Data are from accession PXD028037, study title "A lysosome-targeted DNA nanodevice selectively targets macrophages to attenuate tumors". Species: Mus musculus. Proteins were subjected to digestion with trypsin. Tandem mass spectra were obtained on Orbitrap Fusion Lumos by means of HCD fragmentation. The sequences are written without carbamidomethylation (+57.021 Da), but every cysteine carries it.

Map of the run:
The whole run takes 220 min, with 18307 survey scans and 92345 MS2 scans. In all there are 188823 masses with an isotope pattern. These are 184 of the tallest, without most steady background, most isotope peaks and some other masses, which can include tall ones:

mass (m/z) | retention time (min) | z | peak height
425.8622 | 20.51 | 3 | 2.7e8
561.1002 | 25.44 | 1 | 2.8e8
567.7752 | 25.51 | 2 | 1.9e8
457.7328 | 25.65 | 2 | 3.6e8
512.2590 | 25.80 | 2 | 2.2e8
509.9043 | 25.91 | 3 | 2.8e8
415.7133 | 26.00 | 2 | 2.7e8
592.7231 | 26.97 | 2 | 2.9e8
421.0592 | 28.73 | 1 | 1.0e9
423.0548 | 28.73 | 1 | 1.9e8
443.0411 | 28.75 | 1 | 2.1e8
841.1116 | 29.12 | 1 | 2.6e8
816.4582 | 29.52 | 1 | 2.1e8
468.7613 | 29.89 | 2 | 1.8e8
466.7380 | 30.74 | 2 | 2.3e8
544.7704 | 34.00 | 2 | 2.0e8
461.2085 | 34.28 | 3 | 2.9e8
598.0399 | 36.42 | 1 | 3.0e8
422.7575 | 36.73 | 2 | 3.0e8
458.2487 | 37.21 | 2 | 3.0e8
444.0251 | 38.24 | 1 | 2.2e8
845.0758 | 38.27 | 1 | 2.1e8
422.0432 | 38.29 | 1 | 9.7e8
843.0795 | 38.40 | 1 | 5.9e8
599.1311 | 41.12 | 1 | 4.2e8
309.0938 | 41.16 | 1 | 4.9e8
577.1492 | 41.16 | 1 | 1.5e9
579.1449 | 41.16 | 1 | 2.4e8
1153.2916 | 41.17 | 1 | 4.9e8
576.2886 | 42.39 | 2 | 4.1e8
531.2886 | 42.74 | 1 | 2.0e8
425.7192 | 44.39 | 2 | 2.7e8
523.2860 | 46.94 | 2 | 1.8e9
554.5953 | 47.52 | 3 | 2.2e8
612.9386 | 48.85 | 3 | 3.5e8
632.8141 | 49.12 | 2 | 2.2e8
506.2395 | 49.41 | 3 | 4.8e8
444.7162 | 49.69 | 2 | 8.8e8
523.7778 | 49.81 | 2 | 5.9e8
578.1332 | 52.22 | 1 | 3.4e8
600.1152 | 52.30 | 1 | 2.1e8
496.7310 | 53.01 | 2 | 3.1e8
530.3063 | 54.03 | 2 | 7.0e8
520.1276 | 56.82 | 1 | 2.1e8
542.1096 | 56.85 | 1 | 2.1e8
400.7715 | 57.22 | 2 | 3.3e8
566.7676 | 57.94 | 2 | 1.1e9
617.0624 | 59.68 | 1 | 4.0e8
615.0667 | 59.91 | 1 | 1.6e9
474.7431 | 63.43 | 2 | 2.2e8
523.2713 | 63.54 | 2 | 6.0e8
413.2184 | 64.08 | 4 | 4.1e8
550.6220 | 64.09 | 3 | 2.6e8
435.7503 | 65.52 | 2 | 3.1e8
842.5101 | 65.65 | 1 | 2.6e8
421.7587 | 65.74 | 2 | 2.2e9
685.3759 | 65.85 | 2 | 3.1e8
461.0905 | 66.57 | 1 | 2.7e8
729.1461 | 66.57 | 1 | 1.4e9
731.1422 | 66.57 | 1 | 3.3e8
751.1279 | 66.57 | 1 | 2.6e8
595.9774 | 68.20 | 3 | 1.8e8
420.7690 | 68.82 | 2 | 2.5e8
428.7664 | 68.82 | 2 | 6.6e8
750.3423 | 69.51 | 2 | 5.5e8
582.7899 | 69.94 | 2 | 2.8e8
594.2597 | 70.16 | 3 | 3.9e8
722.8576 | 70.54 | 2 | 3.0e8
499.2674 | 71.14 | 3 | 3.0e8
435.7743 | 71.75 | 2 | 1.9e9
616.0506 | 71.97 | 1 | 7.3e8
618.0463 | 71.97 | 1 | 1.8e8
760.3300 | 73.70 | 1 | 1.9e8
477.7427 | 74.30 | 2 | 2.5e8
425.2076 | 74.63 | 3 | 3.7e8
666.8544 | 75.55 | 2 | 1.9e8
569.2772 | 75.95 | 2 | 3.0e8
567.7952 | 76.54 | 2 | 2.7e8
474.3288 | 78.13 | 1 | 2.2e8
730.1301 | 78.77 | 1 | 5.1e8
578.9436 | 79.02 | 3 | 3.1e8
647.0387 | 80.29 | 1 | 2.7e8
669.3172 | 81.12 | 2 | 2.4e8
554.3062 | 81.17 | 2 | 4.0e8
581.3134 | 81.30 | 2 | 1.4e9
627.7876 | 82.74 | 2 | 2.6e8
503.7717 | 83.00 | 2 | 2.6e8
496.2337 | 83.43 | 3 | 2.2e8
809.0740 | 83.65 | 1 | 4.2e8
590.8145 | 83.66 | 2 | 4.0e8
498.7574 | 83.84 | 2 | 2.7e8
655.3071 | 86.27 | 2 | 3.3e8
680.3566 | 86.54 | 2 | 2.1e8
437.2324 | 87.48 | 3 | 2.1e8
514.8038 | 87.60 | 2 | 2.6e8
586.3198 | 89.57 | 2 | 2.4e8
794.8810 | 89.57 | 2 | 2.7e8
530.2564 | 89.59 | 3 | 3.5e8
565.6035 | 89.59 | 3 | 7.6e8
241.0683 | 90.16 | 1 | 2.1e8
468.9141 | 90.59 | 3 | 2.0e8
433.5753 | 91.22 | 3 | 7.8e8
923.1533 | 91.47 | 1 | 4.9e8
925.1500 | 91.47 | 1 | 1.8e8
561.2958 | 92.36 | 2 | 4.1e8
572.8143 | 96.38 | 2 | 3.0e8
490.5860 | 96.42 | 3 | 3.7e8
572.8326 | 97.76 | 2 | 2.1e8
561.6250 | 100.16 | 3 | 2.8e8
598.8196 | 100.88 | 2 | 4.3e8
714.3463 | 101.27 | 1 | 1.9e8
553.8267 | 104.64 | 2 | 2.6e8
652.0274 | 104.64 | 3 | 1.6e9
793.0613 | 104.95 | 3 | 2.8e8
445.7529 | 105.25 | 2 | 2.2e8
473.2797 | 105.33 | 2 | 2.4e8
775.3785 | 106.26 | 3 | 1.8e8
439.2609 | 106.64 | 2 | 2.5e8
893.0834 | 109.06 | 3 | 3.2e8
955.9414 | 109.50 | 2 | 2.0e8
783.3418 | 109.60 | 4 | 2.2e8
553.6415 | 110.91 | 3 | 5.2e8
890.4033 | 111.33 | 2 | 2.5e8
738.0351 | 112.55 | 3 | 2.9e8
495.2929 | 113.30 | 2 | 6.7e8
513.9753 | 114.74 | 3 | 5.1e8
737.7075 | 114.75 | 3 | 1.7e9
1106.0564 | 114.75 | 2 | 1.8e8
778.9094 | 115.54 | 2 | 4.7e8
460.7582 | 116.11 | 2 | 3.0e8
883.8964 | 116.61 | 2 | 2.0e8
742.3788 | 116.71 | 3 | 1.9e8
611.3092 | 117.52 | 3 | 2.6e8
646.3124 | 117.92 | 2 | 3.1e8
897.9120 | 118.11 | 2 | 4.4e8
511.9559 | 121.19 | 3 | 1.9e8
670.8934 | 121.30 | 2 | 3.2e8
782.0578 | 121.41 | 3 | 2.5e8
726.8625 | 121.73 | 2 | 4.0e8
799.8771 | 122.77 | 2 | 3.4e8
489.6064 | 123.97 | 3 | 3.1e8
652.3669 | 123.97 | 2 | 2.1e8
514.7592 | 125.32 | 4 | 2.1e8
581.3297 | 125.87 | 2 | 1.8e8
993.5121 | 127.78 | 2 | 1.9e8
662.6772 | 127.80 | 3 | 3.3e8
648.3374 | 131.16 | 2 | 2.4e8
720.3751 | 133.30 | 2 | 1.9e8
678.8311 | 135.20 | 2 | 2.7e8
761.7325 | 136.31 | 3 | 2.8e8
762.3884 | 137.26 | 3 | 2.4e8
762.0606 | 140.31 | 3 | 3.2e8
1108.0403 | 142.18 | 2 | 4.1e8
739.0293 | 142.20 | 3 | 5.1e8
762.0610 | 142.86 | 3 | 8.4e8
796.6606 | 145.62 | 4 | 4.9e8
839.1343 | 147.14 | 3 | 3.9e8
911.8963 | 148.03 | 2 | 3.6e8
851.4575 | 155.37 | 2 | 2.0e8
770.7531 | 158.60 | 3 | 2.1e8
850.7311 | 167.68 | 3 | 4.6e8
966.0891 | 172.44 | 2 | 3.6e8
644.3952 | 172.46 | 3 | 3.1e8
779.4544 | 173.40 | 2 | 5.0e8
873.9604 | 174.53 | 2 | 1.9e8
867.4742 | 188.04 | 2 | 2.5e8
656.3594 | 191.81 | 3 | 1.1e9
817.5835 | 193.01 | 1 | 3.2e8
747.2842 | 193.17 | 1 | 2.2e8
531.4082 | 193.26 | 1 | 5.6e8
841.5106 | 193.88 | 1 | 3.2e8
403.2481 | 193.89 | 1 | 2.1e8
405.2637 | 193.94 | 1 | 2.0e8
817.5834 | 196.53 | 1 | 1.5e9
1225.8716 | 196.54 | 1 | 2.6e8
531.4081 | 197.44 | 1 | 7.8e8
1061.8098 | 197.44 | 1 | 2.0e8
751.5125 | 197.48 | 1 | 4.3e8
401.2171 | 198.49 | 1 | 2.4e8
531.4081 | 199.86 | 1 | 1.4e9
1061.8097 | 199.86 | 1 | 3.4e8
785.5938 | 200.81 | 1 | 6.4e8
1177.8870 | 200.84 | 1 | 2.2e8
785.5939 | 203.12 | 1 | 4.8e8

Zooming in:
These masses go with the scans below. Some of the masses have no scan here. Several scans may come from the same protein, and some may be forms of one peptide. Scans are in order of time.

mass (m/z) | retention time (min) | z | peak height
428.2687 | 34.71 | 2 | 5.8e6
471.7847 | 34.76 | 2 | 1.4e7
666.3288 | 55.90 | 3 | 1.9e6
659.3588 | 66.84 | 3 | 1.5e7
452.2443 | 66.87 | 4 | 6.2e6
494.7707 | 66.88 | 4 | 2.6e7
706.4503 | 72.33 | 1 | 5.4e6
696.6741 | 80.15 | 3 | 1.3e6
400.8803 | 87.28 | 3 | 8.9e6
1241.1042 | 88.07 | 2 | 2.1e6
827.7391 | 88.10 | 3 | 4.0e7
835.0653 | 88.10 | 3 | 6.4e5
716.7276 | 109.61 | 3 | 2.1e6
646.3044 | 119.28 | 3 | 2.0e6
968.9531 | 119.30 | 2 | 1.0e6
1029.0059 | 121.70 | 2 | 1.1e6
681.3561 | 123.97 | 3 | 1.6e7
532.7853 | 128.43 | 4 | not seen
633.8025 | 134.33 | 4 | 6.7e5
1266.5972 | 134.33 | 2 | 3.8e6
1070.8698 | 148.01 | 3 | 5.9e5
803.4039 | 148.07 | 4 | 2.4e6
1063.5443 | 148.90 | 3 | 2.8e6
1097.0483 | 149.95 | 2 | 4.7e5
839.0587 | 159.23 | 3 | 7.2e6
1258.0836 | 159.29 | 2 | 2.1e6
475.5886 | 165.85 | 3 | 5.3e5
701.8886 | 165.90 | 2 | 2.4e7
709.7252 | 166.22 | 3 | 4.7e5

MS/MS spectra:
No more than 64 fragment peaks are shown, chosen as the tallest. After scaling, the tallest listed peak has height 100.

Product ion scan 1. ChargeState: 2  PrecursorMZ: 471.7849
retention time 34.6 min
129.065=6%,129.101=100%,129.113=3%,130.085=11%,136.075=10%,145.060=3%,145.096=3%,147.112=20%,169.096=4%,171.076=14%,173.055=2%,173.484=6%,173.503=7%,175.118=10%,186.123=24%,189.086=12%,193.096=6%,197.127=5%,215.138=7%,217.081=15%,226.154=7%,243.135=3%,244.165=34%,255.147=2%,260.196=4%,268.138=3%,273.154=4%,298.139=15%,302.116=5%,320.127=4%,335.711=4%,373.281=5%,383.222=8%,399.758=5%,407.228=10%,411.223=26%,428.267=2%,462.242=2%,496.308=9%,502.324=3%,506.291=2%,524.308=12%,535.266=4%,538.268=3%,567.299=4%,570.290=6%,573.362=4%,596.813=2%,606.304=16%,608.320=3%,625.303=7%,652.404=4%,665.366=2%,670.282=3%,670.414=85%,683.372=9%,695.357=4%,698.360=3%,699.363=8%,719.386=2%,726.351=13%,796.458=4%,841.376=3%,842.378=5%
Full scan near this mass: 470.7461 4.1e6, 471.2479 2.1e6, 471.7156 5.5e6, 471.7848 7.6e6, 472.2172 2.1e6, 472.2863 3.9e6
Peak labels:
y1-H2O 129.101
y1-NH3 130.085
b2 145.060
y1 147.112
b3-H2O 255.147
y2 260.196
b3 273.154
internal PAE 298.139
y6^2 335.711
y3 373.281
y7^2 399.758
internal PAEL 411.223
y8^2 428.267
y4 502.324
internal PAELL 524.308
b6 570.290
y5 573.362
y6-H2O 652.404
b7-H2O 665.366
y6 670.414
b7 683.372
b8 796.458
Candidates:
1) SGKPAELLK (99%)
Source protein: Transketolase (Tkt, P40142)
Likely interfering peptide: TDTSMYPK [z=2] - b2 217.081, y2 244.165, y3 407.228, y4 538.268, y5 625.303, y6 726.351, y7 841.376

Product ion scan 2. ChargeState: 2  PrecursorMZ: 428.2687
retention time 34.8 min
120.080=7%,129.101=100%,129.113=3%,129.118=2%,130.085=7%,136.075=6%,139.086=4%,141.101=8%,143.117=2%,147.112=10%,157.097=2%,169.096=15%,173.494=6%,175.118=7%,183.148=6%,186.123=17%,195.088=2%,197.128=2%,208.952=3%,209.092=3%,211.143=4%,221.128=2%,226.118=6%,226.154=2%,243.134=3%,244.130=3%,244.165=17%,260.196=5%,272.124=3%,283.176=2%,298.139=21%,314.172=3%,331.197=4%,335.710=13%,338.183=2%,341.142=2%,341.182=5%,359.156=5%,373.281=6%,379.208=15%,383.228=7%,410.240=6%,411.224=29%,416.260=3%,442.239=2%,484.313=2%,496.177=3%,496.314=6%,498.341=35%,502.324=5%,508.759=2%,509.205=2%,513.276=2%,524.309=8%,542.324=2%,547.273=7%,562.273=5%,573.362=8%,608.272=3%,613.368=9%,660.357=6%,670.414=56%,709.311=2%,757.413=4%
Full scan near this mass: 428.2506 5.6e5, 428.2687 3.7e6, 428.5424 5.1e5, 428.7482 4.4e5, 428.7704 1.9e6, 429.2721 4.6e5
Compared with scan 1, this peptide measures about 87.03 Da lighter. Shared peaks include that scan's y1, y2, y3, y4, y5, y6 and y6^2. Shifted by that mass: scan 1's b3 to 186.123 (b2 here).
Peak labels:
y1-H2O 129.101
y1-NH3 130.085
y1 147.112
b2-NH3 169.096
b2 186.123
y2 260.196
b3 283.176
internal PAE 298.139
internal AEL 314.172
y6^2 335.710
y3 373.281
internal PAEL 411.224
y4-H2O 484.313
y4 502.324
internal PAELL 524.309
y5 573.362
y6 670.414
Candidates:
1) GKPAELLK (99%)
Source protein: Transketolase (Tkt, P40142)

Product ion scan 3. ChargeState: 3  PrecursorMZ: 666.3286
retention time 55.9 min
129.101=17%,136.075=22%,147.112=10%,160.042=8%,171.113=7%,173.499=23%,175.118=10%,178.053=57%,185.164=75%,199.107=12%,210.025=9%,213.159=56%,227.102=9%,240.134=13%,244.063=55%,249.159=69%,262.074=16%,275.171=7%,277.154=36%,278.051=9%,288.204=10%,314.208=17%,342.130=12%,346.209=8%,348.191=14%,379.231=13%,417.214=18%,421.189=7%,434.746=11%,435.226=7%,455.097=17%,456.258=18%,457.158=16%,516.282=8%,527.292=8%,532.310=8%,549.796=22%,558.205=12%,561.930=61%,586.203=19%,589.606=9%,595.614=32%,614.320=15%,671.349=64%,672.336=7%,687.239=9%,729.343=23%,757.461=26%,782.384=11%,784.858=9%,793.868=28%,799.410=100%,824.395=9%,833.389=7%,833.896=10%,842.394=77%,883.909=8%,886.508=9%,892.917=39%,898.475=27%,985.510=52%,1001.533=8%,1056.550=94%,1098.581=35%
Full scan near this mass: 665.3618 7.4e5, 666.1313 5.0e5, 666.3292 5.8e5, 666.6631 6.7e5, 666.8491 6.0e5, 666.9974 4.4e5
Peak labels:
y1-H2O 129.101
y1 147.112
a2 185.164
b2 213.159
y2 275.171
b3 314.208
internal PED 342.130
y3 346.209
y7^2 379.231
y8-H2O^2 434.746
internal PEDD 457.158
y5 532.310
y10^2 549.796
y15^3 561.930
internal PEDDE 586.203
y16^3 595.614
y11^2 614.320
y13^2 729.343
y7 757.461
y14-H2O^2 784.858
y14^2 793.868
y15-H2O^2 833.389
y15-H2O^2 iso1 833.896
y15^2 842.394
y16-H2O^2 883.909
y8 886.508
y16^2 892.917
y9 1001.533
y10 1098.581
Candidates:
1) LVTPEDDEPDEPKSVAQK (99%)
Source protein: Protein VAC14 homolog (Vac14, Q80WQ2)

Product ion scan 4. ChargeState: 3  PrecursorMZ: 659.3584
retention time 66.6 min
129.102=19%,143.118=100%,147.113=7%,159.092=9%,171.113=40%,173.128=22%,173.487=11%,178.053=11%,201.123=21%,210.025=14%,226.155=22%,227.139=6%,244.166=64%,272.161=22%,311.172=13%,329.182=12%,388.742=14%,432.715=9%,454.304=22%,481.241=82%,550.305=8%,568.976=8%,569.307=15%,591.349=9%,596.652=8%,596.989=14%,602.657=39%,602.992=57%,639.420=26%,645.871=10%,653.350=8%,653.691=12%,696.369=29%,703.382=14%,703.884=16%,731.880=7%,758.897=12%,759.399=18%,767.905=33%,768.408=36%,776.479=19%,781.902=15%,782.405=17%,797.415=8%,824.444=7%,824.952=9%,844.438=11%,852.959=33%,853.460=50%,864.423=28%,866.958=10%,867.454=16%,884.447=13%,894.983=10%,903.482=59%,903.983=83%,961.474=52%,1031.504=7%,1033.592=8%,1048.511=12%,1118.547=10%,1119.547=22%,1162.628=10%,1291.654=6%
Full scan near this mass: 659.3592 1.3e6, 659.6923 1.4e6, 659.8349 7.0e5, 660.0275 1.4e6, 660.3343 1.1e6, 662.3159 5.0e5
Peak labels:
y1-H2O 129.102
a2 143.118
y1 147.113
W immonium 159.092
b2 171.113
y2-H2O 226.155
y2-NH3 227.139
y2 244.166
b3 272.161
b4-H2O 311.172
b4 329.182
y7^2 388.742
y4 454.304
y15^3 568.976
y15^3 iso1 569.307
y16^3 602.657
y16^3 iso1 602.992
y6 639.420
y11^2 645.871
precursor-H2O^3 653.350
y12^2 703.382
y12^2 iso1 703.884
y13-H2O^2 758.897
y13-NH3^2 759.399
y13^2 767.905
y13^2 iso1 768.408
y7 776.479
y14^2 824.444
y14^2 iso1 824.952
y15-NH3^2 844.438
y15^2 852.959
y15^2 iso1 853.460
b16^2 866.958
b16^2 iso1 867.454
y16^2 903.482
y16^2 iso1 903.983
y9 1033.592
y10 1162.628
Candidates:
1) GITGIEDKEAWHGKPLPK (99%)
Source protein: Transketolase (Tkt, P40142)

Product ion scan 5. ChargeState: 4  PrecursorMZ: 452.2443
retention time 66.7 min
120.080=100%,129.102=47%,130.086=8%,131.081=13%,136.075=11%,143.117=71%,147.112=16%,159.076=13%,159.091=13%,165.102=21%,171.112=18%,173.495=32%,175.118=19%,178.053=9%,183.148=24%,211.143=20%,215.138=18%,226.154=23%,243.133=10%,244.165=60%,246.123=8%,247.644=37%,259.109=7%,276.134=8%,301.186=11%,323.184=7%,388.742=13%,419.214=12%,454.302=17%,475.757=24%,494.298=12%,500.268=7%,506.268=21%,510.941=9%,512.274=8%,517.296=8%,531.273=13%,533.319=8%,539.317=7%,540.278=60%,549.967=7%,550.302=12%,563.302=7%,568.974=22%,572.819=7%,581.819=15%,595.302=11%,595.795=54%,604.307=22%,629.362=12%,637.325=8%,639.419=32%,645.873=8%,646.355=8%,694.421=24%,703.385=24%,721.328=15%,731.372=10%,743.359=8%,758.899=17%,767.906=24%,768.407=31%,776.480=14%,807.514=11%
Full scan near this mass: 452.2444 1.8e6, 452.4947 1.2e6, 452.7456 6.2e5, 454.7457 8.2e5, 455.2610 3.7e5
Compared with scan 4, this peptide measures about 170.11 Da lighter. The two peak together, so the shorter may have broken off the longer in the ion source. The peaks in common include that scan's y4, y6, y7, y7^2, y11^2, y12^2, y13^2 and y15^3. Moved by the same mass: scan 4's b4 to 159.076 (b2 here).
Peak labels:
y1-H2O 129.102
y1-NH3 130.086
a2 131.081
y1 147.112
b2 159.076
W immonium 159.091
y2-H2O 226.154
y2 244.165
internal HGK 323.184
y7^2 388.742
y4 454.302
y13^3 512.274
y9^2 517.296
y14^3 549.967
y14^3 iso1 550.302
y15^3 568.974
y10-H2O^2 572.819
y10^2 581.819
y6 639.419
y11^2 645.873
y12^2 703.385
y13-H2O^2 758.899
y13^2 767.906
y13^2 iso1 768.407
y7 776.480
Candidates:
1) TGIEDKEAWHGKPLPK (99%)
Source protein: Transketolase (Tkt, P40142)

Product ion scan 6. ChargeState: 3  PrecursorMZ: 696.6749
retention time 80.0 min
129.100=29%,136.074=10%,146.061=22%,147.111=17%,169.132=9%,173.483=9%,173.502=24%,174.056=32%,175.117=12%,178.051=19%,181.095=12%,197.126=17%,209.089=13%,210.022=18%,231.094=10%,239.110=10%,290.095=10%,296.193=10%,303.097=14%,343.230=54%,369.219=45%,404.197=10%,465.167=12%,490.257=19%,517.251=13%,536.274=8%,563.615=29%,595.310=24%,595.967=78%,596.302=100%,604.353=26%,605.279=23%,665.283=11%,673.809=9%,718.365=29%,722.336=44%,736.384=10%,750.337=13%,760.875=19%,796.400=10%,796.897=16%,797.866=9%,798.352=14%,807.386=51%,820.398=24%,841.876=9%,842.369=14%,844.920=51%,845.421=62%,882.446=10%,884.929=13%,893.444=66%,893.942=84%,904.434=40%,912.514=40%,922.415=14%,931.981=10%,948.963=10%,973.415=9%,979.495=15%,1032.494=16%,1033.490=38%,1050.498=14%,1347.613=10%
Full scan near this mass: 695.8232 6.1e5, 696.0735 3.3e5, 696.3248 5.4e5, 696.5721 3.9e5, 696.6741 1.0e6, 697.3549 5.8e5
Peak labels:
y1-H2O 129.100
a1 146.061
y1 147.111
b1 174.056
b2 303.097
y3 343.230
y7^2 404.197
internal DPDH 465.167
y9-NH3^2 517.251
y17^3 563.615
y5 595.310
y18^3 595.967
y18^3 iso1 596.302
y15^2 760.875
y16^2 796.400
y16^2 iso1 796.897
y7 807.386
y17^2 844.920
y17^2 iso1 845.421
y18-NH3^2 884.929
y18^2 893.444
y18^2 iso1 893.942
y8 922.415
y19-H2O^2 948.963
y9-H2O 1032.494
y9-NH3 1033.490
y9 1050.498
Candidates:
1) (ac)-MEPPAGAAATVKDPDHDPVK (99%)
Source protein: cAMP-dependent protein kinase catalytic subunit PRKX (Prkx, Q922R0)

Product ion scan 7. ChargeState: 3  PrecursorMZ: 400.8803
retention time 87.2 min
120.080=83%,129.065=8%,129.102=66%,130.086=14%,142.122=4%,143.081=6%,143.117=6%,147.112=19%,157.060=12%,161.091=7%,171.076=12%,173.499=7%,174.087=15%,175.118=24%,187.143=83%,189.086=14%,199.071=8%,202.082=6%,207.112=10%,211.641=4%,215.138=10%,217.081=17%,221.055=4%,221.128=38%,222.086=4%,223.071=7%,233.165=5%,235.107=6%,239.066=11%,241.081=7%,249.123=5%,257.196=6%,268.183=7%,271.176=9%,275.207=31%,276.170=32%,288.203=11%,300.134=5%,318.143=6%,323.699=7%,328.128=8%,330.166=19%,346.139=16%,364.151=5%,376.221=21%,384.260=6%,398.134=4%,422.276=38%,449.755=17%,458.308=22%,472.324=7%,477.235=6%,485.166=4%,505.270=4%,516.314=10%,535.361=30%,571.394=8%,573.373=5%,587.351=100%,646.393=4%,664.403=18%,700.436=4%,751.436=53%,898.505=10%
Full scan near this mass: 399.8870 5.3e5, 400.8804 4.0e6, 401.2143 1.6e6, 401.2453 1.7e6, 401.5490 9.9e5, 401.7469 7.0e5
Peak labels:
F immonium 120.080
y1-H2O 129.102
y1-NH3 130.086
y1 147.112
a2 174.087
b2 202.082
y3^2 211.641
y2-H2O 257.196
y4^2 268.183
y2 275.207
y5-H2O^2 323.699
internal SEL 330.166
internal FSE-H2O 346.139
internal FSE 364.151
y6^2 376.221
y3 422.276
y7^2 449.755
internal FSEL 477.235
y4 535.361
y5-H2O 646.393
y5 664.403
y6 751.436
y7 898.505
Candidates:
1) NSTFSELFKK (99%)
Source protein: Transketolase (Tkt, P40142)

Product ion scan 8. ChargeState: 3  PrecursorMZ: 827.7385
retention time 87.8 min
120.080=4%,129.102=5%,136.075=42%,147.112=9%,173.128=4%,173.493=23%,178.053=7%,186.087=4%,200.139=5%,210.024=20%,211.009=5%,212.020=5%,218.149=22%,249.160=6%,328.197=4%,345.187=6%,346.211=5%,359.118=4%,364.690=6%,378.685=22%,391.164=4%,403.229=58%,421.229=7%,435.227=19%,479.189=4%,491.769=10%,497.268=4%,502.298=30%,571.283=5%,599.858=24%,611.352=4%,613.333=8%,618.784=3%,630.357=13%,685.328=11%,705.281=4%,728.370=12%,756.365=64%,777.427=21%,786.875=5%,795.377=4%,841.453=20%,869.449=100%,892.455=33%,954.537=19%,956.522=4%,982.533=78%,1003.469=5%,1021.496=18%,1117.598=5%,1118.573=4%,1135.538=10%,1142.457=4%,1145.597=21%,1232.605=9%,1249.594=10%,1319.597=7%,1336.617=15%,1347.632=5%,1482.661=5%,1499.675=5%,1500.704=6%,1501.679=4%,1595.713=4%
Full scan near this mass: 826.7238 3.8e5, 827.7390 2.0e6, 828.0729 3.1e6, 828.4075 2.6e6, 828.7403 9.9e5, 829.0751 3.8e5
Peak labels:
F immonium 120.080
y1-H2O 129.102
Y immonium 136.075
y1 147.112
internal NA 186.087
y2-H2O 200.139
y2 218.149
y3-H2O 328.197
b3 345.187
y3 346.211
internal NED 359.118
b7^2 378.685
internal DFQ 391.164
y4 403.229
b8^2 435.227
internal YSNN 479.189
b9^2 491.769
y5 502.298
b5 571.283
y6-NH3 613.333
y6 630.357
b6 685.328
a7 728.370
b7 756.365
y7 777.427
b14-NH3^2 786.875
b14^2 795.377
a8 841.453
b8 869.449
y8 892.455
a9 954.537
b9 982.533
y9 1021.496
a10 1117.598
y10 1135.538
b10 1145.597
y11 1249.594
y12-NH3 1319.597
y12 1336.617
y13-NH3 1482.661
y13 1499.675
Candidates:
1) TSRPENAIIYSNNEDFQVGQAK (99%)
Source protein: Transketolase (Tkt, P40142)

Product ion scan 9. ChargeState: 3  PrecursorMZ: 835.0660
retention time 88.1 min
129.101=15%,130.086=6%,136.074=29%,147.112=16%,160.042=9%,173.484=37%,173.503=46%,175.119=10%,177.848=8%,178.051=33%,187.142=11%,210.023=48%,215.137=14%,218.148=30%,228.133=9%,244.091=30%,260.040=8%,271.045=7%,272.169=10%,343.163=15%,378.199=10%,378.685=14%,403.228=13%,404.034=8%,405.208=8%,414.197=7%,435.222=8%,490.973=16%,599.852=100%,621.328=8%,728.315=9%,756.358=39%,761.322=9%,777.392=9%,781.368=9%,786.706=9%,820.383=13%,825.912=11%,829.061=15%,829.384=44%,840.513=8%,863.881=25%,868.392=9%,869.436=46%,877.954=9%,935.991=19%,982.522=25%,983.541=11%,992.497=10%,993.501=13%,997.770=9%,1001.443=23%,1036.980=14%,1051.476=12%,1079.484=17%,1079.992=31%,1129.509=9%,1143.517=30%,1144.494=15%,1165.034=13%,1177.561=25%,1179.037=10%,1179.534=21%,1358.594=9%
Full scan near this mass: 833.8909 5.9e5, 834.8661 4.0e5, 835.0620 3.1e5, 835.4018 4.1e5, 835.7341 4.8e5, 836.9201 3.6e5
Against scan 8, this peptide measures about 21.98 Da heavier. The peaks in common include that scan's b7, b7^2, b8, b8^2, b9, y1, y2 and y4. Moved by the same mass: scan 8's y12 to 1358.594.
Peak labels:
y1-H2O 129.101
y1-NH3 130.086
Y immonium 136.074
y1 147.112
y2 218.148
b6^2 343.163
b7^2 378.685
y4 403.228
b8^2 435.222
b7 756.358
y13^2 761.322
precursor-H2O^3 829.061
precursor-NH3^3 829.384
b15^2 863.881
b8 869.436
b9 982.522
b17^2 1001.443
b19^2 1079.484
y19^2 1079.992
b20^2 1143.517
b21^2 1179.037
b21^2 iso1 1179.534
y12 1358.594
Candidates:
1) TSRPENAIIYSNNEDFQVGQAK, carrying a sodium ion in place of a proton (+21.982 Da) at an undetermined site (90%)
Source protein: Transketolase (Tkt, P40142)

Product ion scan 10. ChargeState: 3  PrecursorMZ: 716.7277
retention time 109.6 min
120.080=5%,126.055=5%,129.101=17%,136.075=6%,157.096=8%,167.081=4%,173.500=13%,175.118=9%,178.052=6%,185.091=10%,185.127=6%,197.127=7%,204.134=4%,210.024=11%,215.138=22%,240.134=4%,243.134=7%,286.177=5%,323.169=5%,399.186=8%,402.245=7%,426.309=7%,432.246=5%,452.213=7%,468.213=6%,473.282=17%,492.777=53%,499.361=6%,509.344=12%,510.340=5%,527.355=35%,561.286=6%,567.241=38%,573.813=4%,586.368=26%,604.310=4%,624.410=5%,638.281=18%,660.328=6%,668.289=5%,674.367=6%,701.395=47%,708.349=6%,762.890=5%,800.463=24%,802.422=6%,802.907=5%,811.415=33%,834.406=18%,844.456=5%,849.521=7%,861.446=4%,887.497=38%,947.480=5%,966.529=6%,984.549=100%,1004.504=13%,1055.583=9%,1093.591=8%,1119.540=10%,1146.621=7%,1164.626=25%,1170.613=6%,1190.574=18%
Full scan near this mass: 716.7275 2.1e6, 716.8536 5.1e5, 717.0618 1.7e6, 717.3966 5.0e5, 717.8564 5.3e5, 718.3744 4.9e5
Peak labels:
internal PS-CO 157.096
internal PS-H2O 167.081
y1 175.118
internal PS 185.091
internal LA 185.127
internal LAT 286.177
internal PPQ 323.169
internal PSVD 399.186
y3 402.245
b4 426.309
internal PPQE 452.213
y4 473.282
y9^2 492.777
a5 499.361
b5-H2O 509.344
b5 527.355
internal PPQED 567.241
b11-H2O^2 573.813
y5 586.368
b6 624.410
internal PPQEDA 638.281
y6 701.395
y14^2 762.890
y7 800.463
y15-NH3^2 802.907
y15^2 811.415
b8 849.521
y8 887.497
y9-H2O 966.529
y9 984.549
y10 1055.583
b10 1093.591
b11-H2O 1146.621
b11 1164.626
y11 1170.613
Candidates:
1) KILATPPQEDAPSVDIANIR (99%)
Source protein: Transketolase (Tkt, P40142)
Likely interfering peptide: EIADGLCLEVEGK [z=2] - y2 204.134, b2 243.134, y4 432.246, y5 561.286, y7 834.406, y9 1004.504, y10 1119.540, y11 1190.574

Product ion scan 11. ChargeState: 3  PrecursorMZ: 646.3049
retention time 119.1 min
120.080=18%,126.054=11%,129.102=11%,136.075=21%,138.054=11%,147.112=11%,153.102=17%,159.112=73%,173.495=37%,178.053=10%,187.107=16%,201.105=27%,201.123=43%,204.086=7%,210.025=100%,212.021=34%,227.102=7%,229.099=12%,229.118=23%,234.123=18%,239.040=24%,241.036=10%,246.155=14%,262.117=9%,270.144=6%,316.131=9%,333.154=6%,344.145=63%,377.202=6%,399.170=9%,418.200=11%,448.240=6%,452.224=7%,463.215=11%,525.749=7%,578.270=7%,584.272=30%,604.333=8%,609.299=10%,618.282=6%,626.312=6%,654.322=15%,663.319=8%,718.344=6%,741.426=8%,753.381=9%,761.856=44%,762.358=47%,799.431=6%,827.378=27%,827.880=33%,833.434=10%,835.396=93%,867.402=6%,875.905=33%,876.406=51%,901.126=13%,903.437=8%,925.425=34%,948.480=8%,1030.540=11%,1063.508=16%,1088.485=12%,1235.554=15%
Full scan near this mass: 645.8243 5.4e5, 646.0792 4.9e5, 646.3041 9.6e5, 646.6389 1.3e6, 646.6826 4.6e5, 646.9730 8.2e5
Peak labels:
F immonium 120.080
y1-H2O 129.102
Y immonium 136.075
y1 147.112
a2 159.112
b2 187.107
internal PMS 316.131
y3 377.202
y4 448.240
y9^2 463.215
y16^3 584.272
y6 604.333
y11^2 618.282
internal PMSTVF 663.319
y13^2 718.344
y14^2 761.856
y14^2 iso1 762.358
y15^2 827.378
y15^2 iso1 827.880
y16-NH3^2 867.402
y16^2 875.905
y16^2 iso1 876.406
y9 925.425
y10 1088.485
y11 1235.554
Candidates:
1) SVPMSTVFYPSDGVATEK plus a sodium ion in place of a proton (+21.982 Da), site not determined (90%)
Source protein: Transketolase (Tkt, P40142)

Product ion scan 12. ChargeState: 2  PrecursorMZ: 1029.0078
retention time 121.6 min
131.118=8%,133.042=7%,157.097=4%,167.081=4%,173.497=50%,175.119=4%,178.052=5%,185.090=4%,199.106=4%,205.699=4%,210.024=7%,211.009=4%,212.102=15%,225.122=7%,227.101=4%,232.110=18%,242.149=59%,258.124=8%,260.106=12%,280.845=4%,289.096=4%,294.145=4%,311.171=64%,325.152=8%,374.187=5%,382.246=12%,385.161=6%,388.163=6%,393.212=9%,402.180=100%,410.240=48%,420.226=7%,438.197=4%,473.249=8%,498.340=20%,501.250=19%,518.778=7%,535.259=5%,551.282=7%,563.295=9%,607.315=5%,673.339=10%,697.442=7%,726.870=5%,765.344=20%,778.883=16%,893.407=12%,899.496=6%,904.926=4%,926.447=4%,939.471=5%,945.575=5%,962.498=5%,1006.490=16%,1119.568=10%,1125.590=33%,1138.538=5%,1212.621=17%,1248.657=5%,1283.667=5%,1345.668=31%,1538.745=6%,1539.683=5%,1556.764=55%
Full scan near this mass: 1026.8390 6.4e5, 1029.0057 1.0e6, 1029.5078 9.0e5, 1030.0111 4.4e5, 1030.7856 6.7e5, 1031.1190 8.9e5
Peak labels:
C(cam) immonium 133.042
internal PE-CO 199.106
internal PN 212.102
b2-NH3 225.122
internal PE 227.101
internal CV-CO 232.110
b2 242.149
internal CV 260.106
internal QC 289.096
internal VPN 311.171
a3 374.187
b3-NH3 385.161
internal QCV 388.163
b3 402.180
y3 420.226
internal PNPE 438.197
b4 501.250
y4 535.259
y9-H2O^2 551.282
y11^2 673.339
y6 765.344
y13^2 778.883
y7 893.407
y8 1006.490
y9 1119.568
y11 1345.668
y13-H2O 1538.745
y13 1556.764
Candidates:
1) LQCVPNPELLQTEDCLK (99%)
Source protein: Protein VAC14 homolog (Vac14, Q80WQ2)
Likely interfering peptide: WALSTEDANASDPSAEGTASPESDAQPLIR [z=3] - y1 175.119, b2 258.124, y4 498.340, y8 899.496, y10 1125.590, y11 1212.621, y12 1283.667

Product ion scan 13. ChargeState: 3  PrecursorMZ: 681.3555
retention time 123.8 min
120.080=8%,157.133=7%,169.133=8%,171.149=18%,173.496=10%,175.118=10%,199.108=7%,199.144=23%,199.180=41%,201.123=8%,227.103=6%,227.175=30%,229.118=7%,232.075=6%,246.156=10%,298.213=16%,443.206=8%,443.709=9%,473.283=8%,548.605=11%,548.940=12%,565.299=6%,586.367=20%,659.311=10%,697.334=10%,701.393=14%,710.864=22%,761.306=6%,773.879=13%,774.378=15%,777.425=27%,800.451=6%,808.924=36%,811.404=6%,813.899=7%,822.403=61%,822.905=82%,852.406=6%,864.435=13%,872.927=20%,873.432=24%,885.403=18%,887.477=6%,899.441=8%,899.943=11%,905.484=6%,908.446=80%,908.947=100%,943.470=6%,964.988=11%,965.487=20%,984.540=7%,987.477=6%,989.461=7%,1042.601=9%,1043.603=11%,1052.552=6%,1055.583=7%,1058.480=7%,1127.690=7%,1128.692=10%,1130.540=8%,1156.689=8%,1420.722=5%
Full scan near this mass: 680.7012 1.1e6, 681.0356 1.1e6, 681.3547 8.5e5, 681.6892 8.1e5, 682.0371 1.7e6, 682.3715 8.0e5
Compared with scan 10, the neutral mass is about 106.12 Da lighter. Recurring here: scan 10's y1, y4, y5, y6, y9 and y10. Moved by the same mass: that scan's b10 to 987.477 (b9 here).
Peak labels:
y1 175.118
a2 199.180
b2 227.175
b3 298.213
y4 473.283
y5 586.367
y6 701.393
y14^2 773.879
y14^2 iso1 774.378
y15^2 822.403
y15^2 iso1 822.905
y16^2 872.927
y16^2 iso1 873.432
y17-H2O^2 899.441
y17-H2O^2 iso1 899.943
y17^2 908.446
y17^2 iso1 908.947
y18^2 964.988
y18^2 iso1 965.487
y9 984.540
b9 987.477
y10 1055.583
Candidates:
1) ILATPPQEDAPSVDIANIR, carrying a sodium ion in place of a proton (+21.982 Da) at an undetermined site (90%)
Source protein: Transketolase (Tkt, P40142)

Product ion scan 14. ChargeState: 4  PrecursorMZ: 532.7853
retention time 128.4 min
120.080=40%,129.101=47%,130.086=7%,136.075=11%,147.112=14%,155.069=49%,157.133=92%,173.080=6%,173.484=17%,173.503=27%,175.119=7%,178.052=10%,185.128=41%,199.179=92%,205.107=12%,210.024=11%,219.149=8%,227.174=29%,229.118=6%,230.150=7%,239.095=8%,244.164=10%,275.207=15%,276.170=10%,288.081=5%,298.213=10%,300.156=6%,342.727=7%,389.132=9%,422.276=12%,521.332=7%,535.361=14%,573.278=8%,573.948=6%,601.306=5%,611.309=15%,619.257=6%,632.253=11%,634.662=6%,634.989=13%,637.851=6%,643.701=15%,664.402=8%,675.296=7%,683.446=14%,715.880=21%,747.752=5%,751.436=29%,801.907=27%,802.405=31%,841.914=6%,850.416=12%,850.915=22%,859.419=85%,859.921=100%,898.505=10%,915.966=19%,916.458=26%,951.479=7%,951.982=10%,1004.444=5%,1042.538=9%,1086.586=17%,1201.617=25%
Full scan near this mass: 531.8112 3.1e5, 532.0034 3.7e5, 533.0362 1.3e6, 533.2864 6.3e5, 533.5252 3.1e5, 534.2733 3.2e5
Relative to scan 7, this peptide measures about 927.49 Da heavier. Recurring here: scan 7's y1, y2, y3, y4, y5, y6 and y7.
Peak labels:
F immonium 120.080
y1-H2O 129.101
y1-NH3 130.086
y1 147.112
internal IA-CO 157.133
internal IA 185.128
a2 199.179
b2 227.174
internal LD 229.118
internal TK 230.150
y2 275.207
internal FK 276.170
internal DGD 288.081
b3 298.213
internal ALD 300.156
internal DGDT 389.132
y3 422.276
y4 535.361
y15^3 573.278
y10^2 601.306
y17^3 634.662
y5 664.402
y12^2 715.880
y6 751.436
y14^2 801.907
y14^2 iso1 802.405
y15-H2O^2 850.416
y15-NH3^2 850.915
y15^2 859.419
y15^2 iso1 859.921
y7 898.505
y16^2 915.966
y17^2 951.479
y17^2 iso1 951.982
b10 1042.538
y9 1086.586
y10 1201.617
Candidates:
1) IIALDGDTKN(deam)STFSELFKK (99%)
Source protein: Transketolase (Tkt, P40142)

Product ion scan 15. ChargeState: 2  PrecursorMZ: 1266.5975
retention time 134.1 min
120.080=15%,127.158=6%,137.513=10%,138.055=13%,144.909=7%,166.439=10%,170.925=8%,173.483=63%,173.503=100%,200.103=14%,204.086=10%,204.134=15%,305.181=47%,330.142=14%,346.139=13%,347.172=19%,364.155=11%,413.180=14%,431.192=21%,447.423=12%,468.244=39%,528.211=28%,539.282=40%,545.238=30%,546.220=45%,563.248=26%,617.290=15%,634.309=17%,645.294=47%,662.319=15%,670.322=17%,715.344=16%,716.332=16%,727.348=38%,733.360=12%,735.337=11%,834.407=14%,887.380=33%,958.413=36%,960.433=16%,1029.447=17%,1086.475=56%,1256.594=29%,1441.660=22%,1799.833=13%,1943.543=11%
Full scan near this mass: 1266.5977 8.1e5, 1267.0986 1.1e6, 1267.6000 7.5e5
Peak labels:
F immonium 120.080
b2 200.103
y2 204.134
y3 305.181
b3-NH3 330.142
b3 347.172
b4-NH3 431.192
y4 468.244
y5 539.282
b5-H2O 545.238
b5-NH3 546.220
b5 563.248
b6-NH3 645.294
b6 662.319
y6 670.322
b7-H2O 715.344
b7-NH3 716.332
y7 727.348
b7 733.360
b8 834.407
y8 887.380
y9 958.413
b10-H2O 960.433
y10 1029.447
y11 1086.475
y13 1256.594
y15 1441.660
y19 1799.833
Candidates:
1) QAFTDVATGSLGQGLGAACGMAYTGK (99%)
Source protein: Transketolase (Tkt, P40142)

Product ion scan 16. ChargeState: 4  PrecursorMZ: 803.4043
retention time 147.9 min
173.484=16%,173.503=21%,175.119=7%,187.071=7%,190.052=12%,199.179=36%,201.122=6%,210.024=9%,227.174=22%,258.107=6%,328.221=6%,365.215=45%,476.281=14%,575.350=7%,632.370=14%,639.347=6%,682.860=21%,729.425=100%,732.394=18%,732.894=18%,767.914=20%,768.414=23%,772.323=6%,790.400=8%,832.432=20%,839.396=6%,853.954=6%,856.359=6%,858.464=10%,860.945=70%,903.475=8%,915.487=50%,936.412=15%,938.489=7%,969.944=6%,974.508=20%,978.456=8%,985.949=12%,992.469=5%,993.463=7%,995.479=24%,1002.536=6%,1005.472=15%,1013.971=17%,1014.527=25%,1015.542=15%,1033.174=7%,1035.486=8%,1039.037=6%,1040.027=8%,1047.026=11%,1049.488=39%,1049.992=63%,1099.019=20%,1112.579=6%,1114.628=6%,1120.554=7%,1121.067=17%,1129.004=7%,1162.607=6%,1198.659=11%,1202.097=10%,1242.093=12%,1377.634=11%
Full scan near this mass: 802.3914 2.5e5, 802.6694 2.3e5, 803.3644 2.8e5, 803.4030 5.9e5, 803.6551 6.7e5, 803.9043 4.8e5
Peak labels: nothing assigned
Candidates: no peptide assigned

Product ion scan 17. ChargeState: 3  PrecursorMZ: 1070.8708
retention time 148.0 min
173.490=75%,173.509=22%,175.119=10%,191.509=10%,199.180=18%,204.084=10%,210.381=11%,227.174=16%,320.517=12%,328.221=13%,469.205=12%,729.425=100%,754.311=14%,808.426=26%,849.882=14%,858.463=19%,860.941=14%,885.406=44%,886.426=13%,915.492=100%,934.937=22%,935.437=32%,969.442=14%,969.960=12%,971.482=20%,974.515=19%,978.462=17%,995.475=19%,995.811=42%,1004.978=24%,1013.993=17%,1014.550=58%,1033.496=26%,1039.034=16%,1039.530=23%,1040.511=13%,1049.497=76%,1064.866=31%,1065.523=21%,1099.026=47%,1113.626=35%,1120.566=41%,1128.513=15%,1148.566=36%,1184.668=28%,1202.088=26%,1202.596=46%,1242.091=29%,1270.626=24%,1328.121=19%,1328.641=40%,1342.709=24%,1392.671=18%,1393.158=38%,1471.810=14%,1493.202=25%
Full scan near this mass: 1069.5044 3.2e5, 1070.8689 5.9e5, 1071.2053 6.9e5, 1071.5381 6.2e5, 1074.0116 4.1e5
Peak labels:
y1 175.119
a2 199.180
b2 227.174
b3 328.221
y7 729.425
b7 808.426
b15^2 849.882
y8 858.463
y18^2 860.941
b16^2 885.406
y9 915.492
b17^2 934.937
b17^2 iso1 935.437
b18-H2O^2 969.442
b8 971.482
y21^2 974.515
b18^2 978.462
y29^3 995.475
y29^3 iso1 995.811
b19-H2O^2 1004.978
y10 1014.550
y22^2 1039.034
y22^2 iso1 1039.530
b20^2 1049.497
precursor-H2O^3 1064.866
b21^2 1099.026
y11 1113.626
y23^2 1120.566
b22^2 1148.566
y12 1184.668
y24^2 1202.088
y24^2 iso1 1202.596
y25^2 1270.626
y26^2 1328.121
y14 1342.709
y27^2 1392.671
Candidates:
1) ILTVEDHYYEGGIGEAVSAAVVGEPGVTVTR and a sodium ion in place of a proton (+21.982 Da), position not fixed by the fragments (90%)
Source protein: Transketolase (Tkt, P40142)

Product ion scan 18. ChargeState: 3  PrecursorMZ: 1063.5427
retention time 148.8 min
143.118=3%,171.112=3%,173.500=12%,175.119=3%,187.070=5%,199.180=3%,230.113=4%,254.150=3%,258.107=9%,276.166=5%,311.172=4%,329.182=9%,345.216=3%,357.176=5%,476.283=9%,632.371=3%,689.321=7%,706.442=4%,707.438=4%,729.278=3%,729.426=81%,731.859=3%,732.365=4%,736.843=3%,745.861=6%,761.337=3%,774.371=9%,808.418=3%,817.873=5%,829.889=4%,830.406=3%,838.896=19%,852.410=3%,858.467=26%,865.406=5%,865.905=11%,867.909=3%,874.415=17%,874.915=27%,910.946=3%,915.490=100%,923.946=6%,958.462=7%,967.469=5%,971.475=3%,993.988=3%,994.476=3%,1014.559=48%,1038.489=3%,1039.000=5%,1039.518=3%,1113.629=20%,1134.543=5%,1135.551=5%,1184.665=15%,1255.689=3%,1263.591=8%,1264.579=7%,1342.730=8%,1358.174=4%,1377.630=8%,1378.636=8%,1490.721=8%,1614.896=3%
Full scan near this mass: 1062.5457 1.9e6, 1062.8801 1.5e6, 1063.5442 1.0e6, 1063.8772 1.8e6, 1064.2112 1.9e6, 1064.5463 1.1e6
Compared with scan 17, this peptide measures about 21.98 Da lighter. The peaks in common include scan 17's y1, y7, y8, y9, y10, y11, y12 and y14. Moved by the same mass, divided by the ion's charge: that scan's b15^2 to 838.896, b16^2 to 874.415, b17^2 to 923.946, b18^2 to 967.469, b20^2 to 1038.489.
Peak labels:
internal GI-CO 143.118
internal GI 171.112
y1 175.119
internal EG 187.070
a2 199.180
internal SAA 230.113
internal PGV 254.150
internal GEA 258.107
y2 276.166
internal AVSA 329.182
internal EGGI 357.176
y4 476.283
y6 632.371
b12^2 689.321
y7 729.426
b13^2 745.861
b14^2 774.371
b7 808.418
b15-H2O^2 829.889
b15^2 838.896
y8 858.467
b16-H2O^2 865.406
b16^2 874.415
b16^2 iso1 874.915
y9 915.490
b17^2 923.946
b18-H2O^2 958.462
b18^2 967.469
b8 971.475
b19-H2O^2 993.988
y10 1014.559
b20^2 1038.489
b20^2 iso1 1039.000
y11 1113.629
b9 1134.543
b9 iso1 1135.551
y12 1184.665
y13 1255.689
b10 1263.591
y14 1342.730
b12 1377.630
b12 iso1 1378.636
b13 1490.721
Candidates:
1) ILTVEDHYYEGGIGEAVSAAVVGEPGVTVTR (99%)
Source protein: Transketolase (Tkt, P40142)

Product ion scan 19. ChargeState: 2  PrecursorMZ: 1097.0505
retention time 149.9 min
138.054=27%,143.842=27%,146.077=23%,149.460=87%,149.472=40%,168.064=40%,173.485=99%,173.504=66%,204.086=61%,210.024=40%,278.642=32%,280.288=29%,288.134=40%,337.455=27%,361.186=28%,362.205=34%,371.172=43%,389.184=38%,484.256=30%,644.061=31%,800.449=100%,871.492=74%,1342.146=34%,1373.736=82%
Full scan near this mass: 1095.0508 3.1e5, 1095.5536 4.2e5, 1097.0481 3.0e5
Peak labels:
b2 288.134
a3 361.186
y3 362.205
b3-H2O 371.172
b3 389.184
b4-H2O 484.256
y7 800.449
y8 871.492
y12 1373.736
Candidates:
1) TWTLCGTPEYLAPEVIQSK (90%)
Source protein: cAMP-dependent protein kinase catalytic subunit PRKX (Prkx, Q922R0)

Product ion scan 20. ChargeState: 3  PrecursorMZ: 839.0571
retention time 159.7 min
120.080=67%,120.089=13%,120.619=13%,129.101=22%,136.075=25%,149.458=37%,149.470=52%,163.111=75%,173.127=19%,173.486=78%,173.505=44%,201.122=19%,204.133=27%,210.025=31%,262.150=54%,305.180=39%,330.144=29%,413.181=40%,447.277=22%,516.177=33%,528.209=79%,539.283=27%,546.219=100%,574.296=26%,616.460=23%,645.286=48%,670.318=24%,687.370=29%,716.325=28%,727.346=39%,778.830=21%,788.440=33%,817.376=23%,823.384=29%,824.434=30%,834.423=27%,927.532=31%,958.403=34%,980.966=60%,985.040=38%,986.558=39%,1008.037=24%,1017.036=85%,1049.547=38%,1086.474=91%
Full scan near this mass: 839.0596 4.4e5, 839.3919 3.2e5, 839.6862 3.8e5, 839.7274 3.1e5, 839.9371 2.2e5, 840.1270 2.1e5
Compared with scan 15, this peptide measures about 17.03 Da lighter. Shared peaks include that scan's y2, y3, y5, y6, y7, y9 and y11. Shifted by that mass: scan 15's b3 to 330.144, b5 to 546.219, b6 to 645.286, b7 to 716.325, b8 to 817.376.
Peak labels:
F immonium 120.080
y1-H2O 129.101
Y immonium 136.075
internal SL-CO 173.127
internal SL 201.122
y2 204.133
y3 305.180
b3 330.144
b4-H2O 413.181
b5-H2O 528.209
y5 539.283
b5 546.219
b6 645.286
y6 670.318
b7 716.325
y7 727.346
b8 817.376
y9 958.403
y11 1086.474
Candidates:
1) (pyro)-QAFTDVATGSLGQGLGAACGMAYTGK (90%)
Source protein: Transketolase (Tkt, P40142)

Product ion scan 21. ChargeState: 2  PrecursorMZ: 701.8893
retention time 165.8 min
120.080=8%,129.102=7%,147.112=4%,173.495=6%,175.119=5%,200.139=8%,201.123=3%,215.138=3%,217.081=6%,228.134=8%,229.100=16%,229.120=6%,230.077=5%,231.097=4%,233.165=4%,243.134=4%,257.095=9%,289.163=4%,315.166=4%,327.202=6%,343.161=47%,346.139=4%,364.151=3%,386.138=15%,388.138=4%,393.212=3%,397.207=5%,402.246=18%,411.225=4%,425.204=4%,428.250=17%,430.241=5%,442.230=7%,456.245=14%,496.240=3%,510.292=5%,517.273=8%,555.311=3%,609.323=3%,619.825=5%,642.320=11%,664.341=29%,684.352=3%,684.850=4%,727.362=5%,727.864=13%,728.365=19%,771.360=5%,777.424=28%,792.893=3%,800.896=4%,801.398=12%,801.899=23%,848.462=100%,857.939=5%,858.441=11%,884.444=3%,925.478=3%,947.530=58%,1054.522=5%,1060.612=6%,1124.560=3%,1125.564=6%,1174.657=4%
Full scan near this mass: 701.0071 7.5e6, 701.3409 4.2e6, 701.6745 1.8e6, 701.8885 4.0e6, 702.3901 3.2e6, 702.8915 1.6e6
Peak labels:
F immonium 120.080
y1 175.119
internal NL-CO 200.139
a2 201.123
internal NL 228.134
b2 229.120
internal DN 230.077
y2 289.163
a3 315.166
internal NLV 327.202
b3 343.161
y3 402.246
a4 428.250
internal DNLV 442.230
b4 456.245
y4 517.273
b5 555.311
b6-NH3 609.323
y5 664.341
y6 777.424
y7 848.462
y8 947.530
y9 1060.612
y10 1174.657
Candidates:
1) LDNLVAIFDINR (99%)
Source protein: Transketolase (Tkt, P40142)

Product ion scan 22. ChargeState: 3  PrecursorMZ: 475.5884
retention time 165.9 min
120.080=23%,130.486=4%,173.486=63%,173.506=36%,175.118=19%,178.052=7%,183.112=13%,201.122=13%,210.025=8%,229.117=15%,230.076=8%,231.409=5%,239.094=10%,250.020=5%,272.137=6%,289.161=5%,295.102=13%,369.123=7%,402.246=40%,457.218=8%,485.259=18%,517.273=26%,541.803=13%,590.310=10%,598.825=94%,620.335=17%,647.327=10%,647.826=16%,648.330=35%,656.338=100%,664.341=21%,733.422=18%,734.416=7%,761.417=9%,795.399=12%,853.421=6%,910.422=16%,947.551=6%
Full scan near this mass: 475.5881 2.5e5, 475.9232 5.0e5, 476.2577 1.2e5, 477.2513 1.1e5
Peak labels: nothing assigned
Candidates: not identified

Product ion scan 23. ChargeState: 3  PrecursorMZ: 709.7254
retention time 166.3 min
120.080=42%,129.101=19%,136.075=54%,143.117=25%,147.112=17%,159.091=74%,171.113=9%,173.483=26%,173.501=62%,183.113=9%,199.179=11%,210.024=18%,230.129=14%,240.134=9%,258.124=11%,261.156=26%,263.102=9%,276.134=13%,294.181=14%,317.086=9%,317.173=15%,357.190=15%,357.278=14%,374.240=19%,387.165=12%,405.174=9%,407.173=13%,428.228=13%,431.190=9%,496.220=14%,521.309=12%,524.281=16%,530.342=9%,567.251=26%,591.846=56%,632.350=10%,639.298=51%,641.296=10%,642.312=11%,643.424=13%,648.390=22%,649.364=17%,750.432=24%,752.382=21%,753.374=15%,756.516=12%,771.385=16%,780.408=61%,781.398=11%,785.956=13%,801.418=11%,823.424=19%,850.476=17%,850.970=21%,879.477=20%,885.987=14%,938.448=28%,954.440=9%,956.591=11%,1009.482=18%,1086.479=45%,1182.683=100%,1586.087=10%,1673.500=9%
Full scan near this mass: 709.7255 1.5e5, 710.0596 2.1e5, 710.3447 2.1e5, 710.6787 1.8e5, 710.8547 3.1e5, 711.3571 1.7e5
Peak labels:
F immonium 120.080
y1-H2O 129.101
a2 143.117
y1 147.112
W immonium 159.091
b2 171.113
internal AGF 276.134
b3 357.190
internal WAE 387.165
internal EAGF 405.174
b4 428.228
y4 530.342
y10^2 591.846
y5 643.424
y11^2 648.390
y13^2 750.432
y6 756.516
y14^2 785.956
y15^2 850.476
y15^2 iso1 850.970
y16^2 885.987
y8 956.591
y10 1182.683
Candidates:
1) AVWAEAGFLPEAELLNLRK (99%)
Source protein: Transketolase (Tkt, P40142)

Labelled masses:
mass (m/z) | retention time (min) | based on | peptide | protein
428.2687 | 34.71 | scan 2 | GKPAELLK | Tkt
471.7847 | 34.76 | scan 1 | SGKPAELLK | Tkt
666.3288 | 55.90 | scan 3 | LVTPEDDEPDEPKSVAQK | Vac14
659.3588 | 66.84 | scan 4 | GITGIEDKEAWHGKPLPK | Tkt
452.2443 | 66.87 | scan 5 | TGIEDKEAWHGKPLPK | Tkt
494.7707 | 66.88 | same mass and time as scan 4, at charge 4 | GITGIEDKEAWHGKPLPK | Tkt
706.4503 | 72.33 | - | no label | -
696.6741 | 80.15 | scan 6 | (ac)-MEPPAGAAATVKDPDHDPVK | Prkx
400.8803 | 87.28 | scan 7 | NSTFSELFKK | Tkt
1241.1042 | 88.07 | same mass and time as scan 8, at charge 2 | TSRPENAIIYSNNEDFQVGQAK | Tkt
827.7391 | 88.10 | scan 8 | TSRPENAIIYSNNEDFQVGQAK | Tkt
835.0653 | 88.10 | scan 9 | TSRPENAIIYSNNEDFQVGQAK plus a sodium ion in place of a proton (+21.982 Da), site not determined | Tkt
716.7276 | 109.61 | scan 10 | KILATPPQEDAPSVDIANIR | Tkt
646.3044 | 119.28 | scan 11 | SVPMSTVFYPSDGVATEK and a sodium ion in place of a proton (+21.982 Da), position not fixed by the fragments | Tkt
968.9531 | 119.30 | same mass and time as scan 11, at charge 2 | SVPMSTVFYPSDGVATEK + a sodium ion in place of a proton (+21.982 Da) (site open) | Tkt
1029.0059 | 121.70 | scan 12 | LQCVPNPELLQTEDCLK | Vac14
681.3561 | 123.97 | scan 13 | ILATPPQEDAPSVDIANIR with a sodium ion in place of a proton (+21.982 Da) (unlocalised) | Tkt
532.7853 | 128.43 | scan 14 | IIALDGDTKN(deam)STFSELFKK | Tkt
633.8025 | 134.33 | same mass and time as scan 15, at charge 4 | QAFTDVATGSLGQGLGAACGMAYTGK | Tkt
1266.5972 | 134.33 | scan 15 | QAFTDVATGSLGQGLGAACGMAYTGK | Tkt
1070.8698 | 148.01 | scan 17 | ILTVEDHYYEGGIGEAVSAAVVGEPGVTVTR plus a sodium ion in place of a proton (+21.982 Da), site not determined | Tkt
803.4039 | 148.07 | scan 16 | no label | -
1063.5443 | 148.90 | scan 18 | ILTVEDHYYEGGIGEAVSAAVVGEPGVTVTR | Tkt
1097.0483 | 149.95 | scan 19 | TWTLCGTPEYLAPEVIQSK | Prkx
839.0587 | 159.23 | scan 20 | (pyro)-QAFTDVATGSLGQGLGAACGMAYTGK | Tkt
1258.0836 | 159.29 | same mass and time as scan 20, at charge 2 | (pyro)-QAFTDVATGSLGQGLGAACGMAYTGK | Tkt
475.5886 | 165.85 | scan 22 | no label | -
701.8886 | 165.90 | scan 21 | LDNLVAIFDINR | Tkt
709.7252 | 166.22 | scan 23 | AVWAEAGFLPEAELLNLRK | Tkt

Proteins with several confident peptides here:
- Scans 1, 2, 4, 5, 7, 8, 9, 10, 11, 13, 14, 15, 17, 18, 20, 21 and 23: 14 peptides of Transketolase (Tkt, P40142). These scans cover residues 84-102, 115-140, 175-186, 247-264, 283-302, 335-353, 439-456, 472-493, 556-586 and 595-603 of its 623 residues.
- Scans 3 and 12: 2 peptides of Protein VAC14 homolog (Vac14, Q80WQ2). These scans cover residues 331-348 and 717-733 of its 782 residues.
- Scans 6 and 19: 2 peptides of cAMP-dependent protein kinase catalytic subunit PRKX (Prkx, Q922R0). These scans cover residues 1-20 and 198-216 of its 355 residues.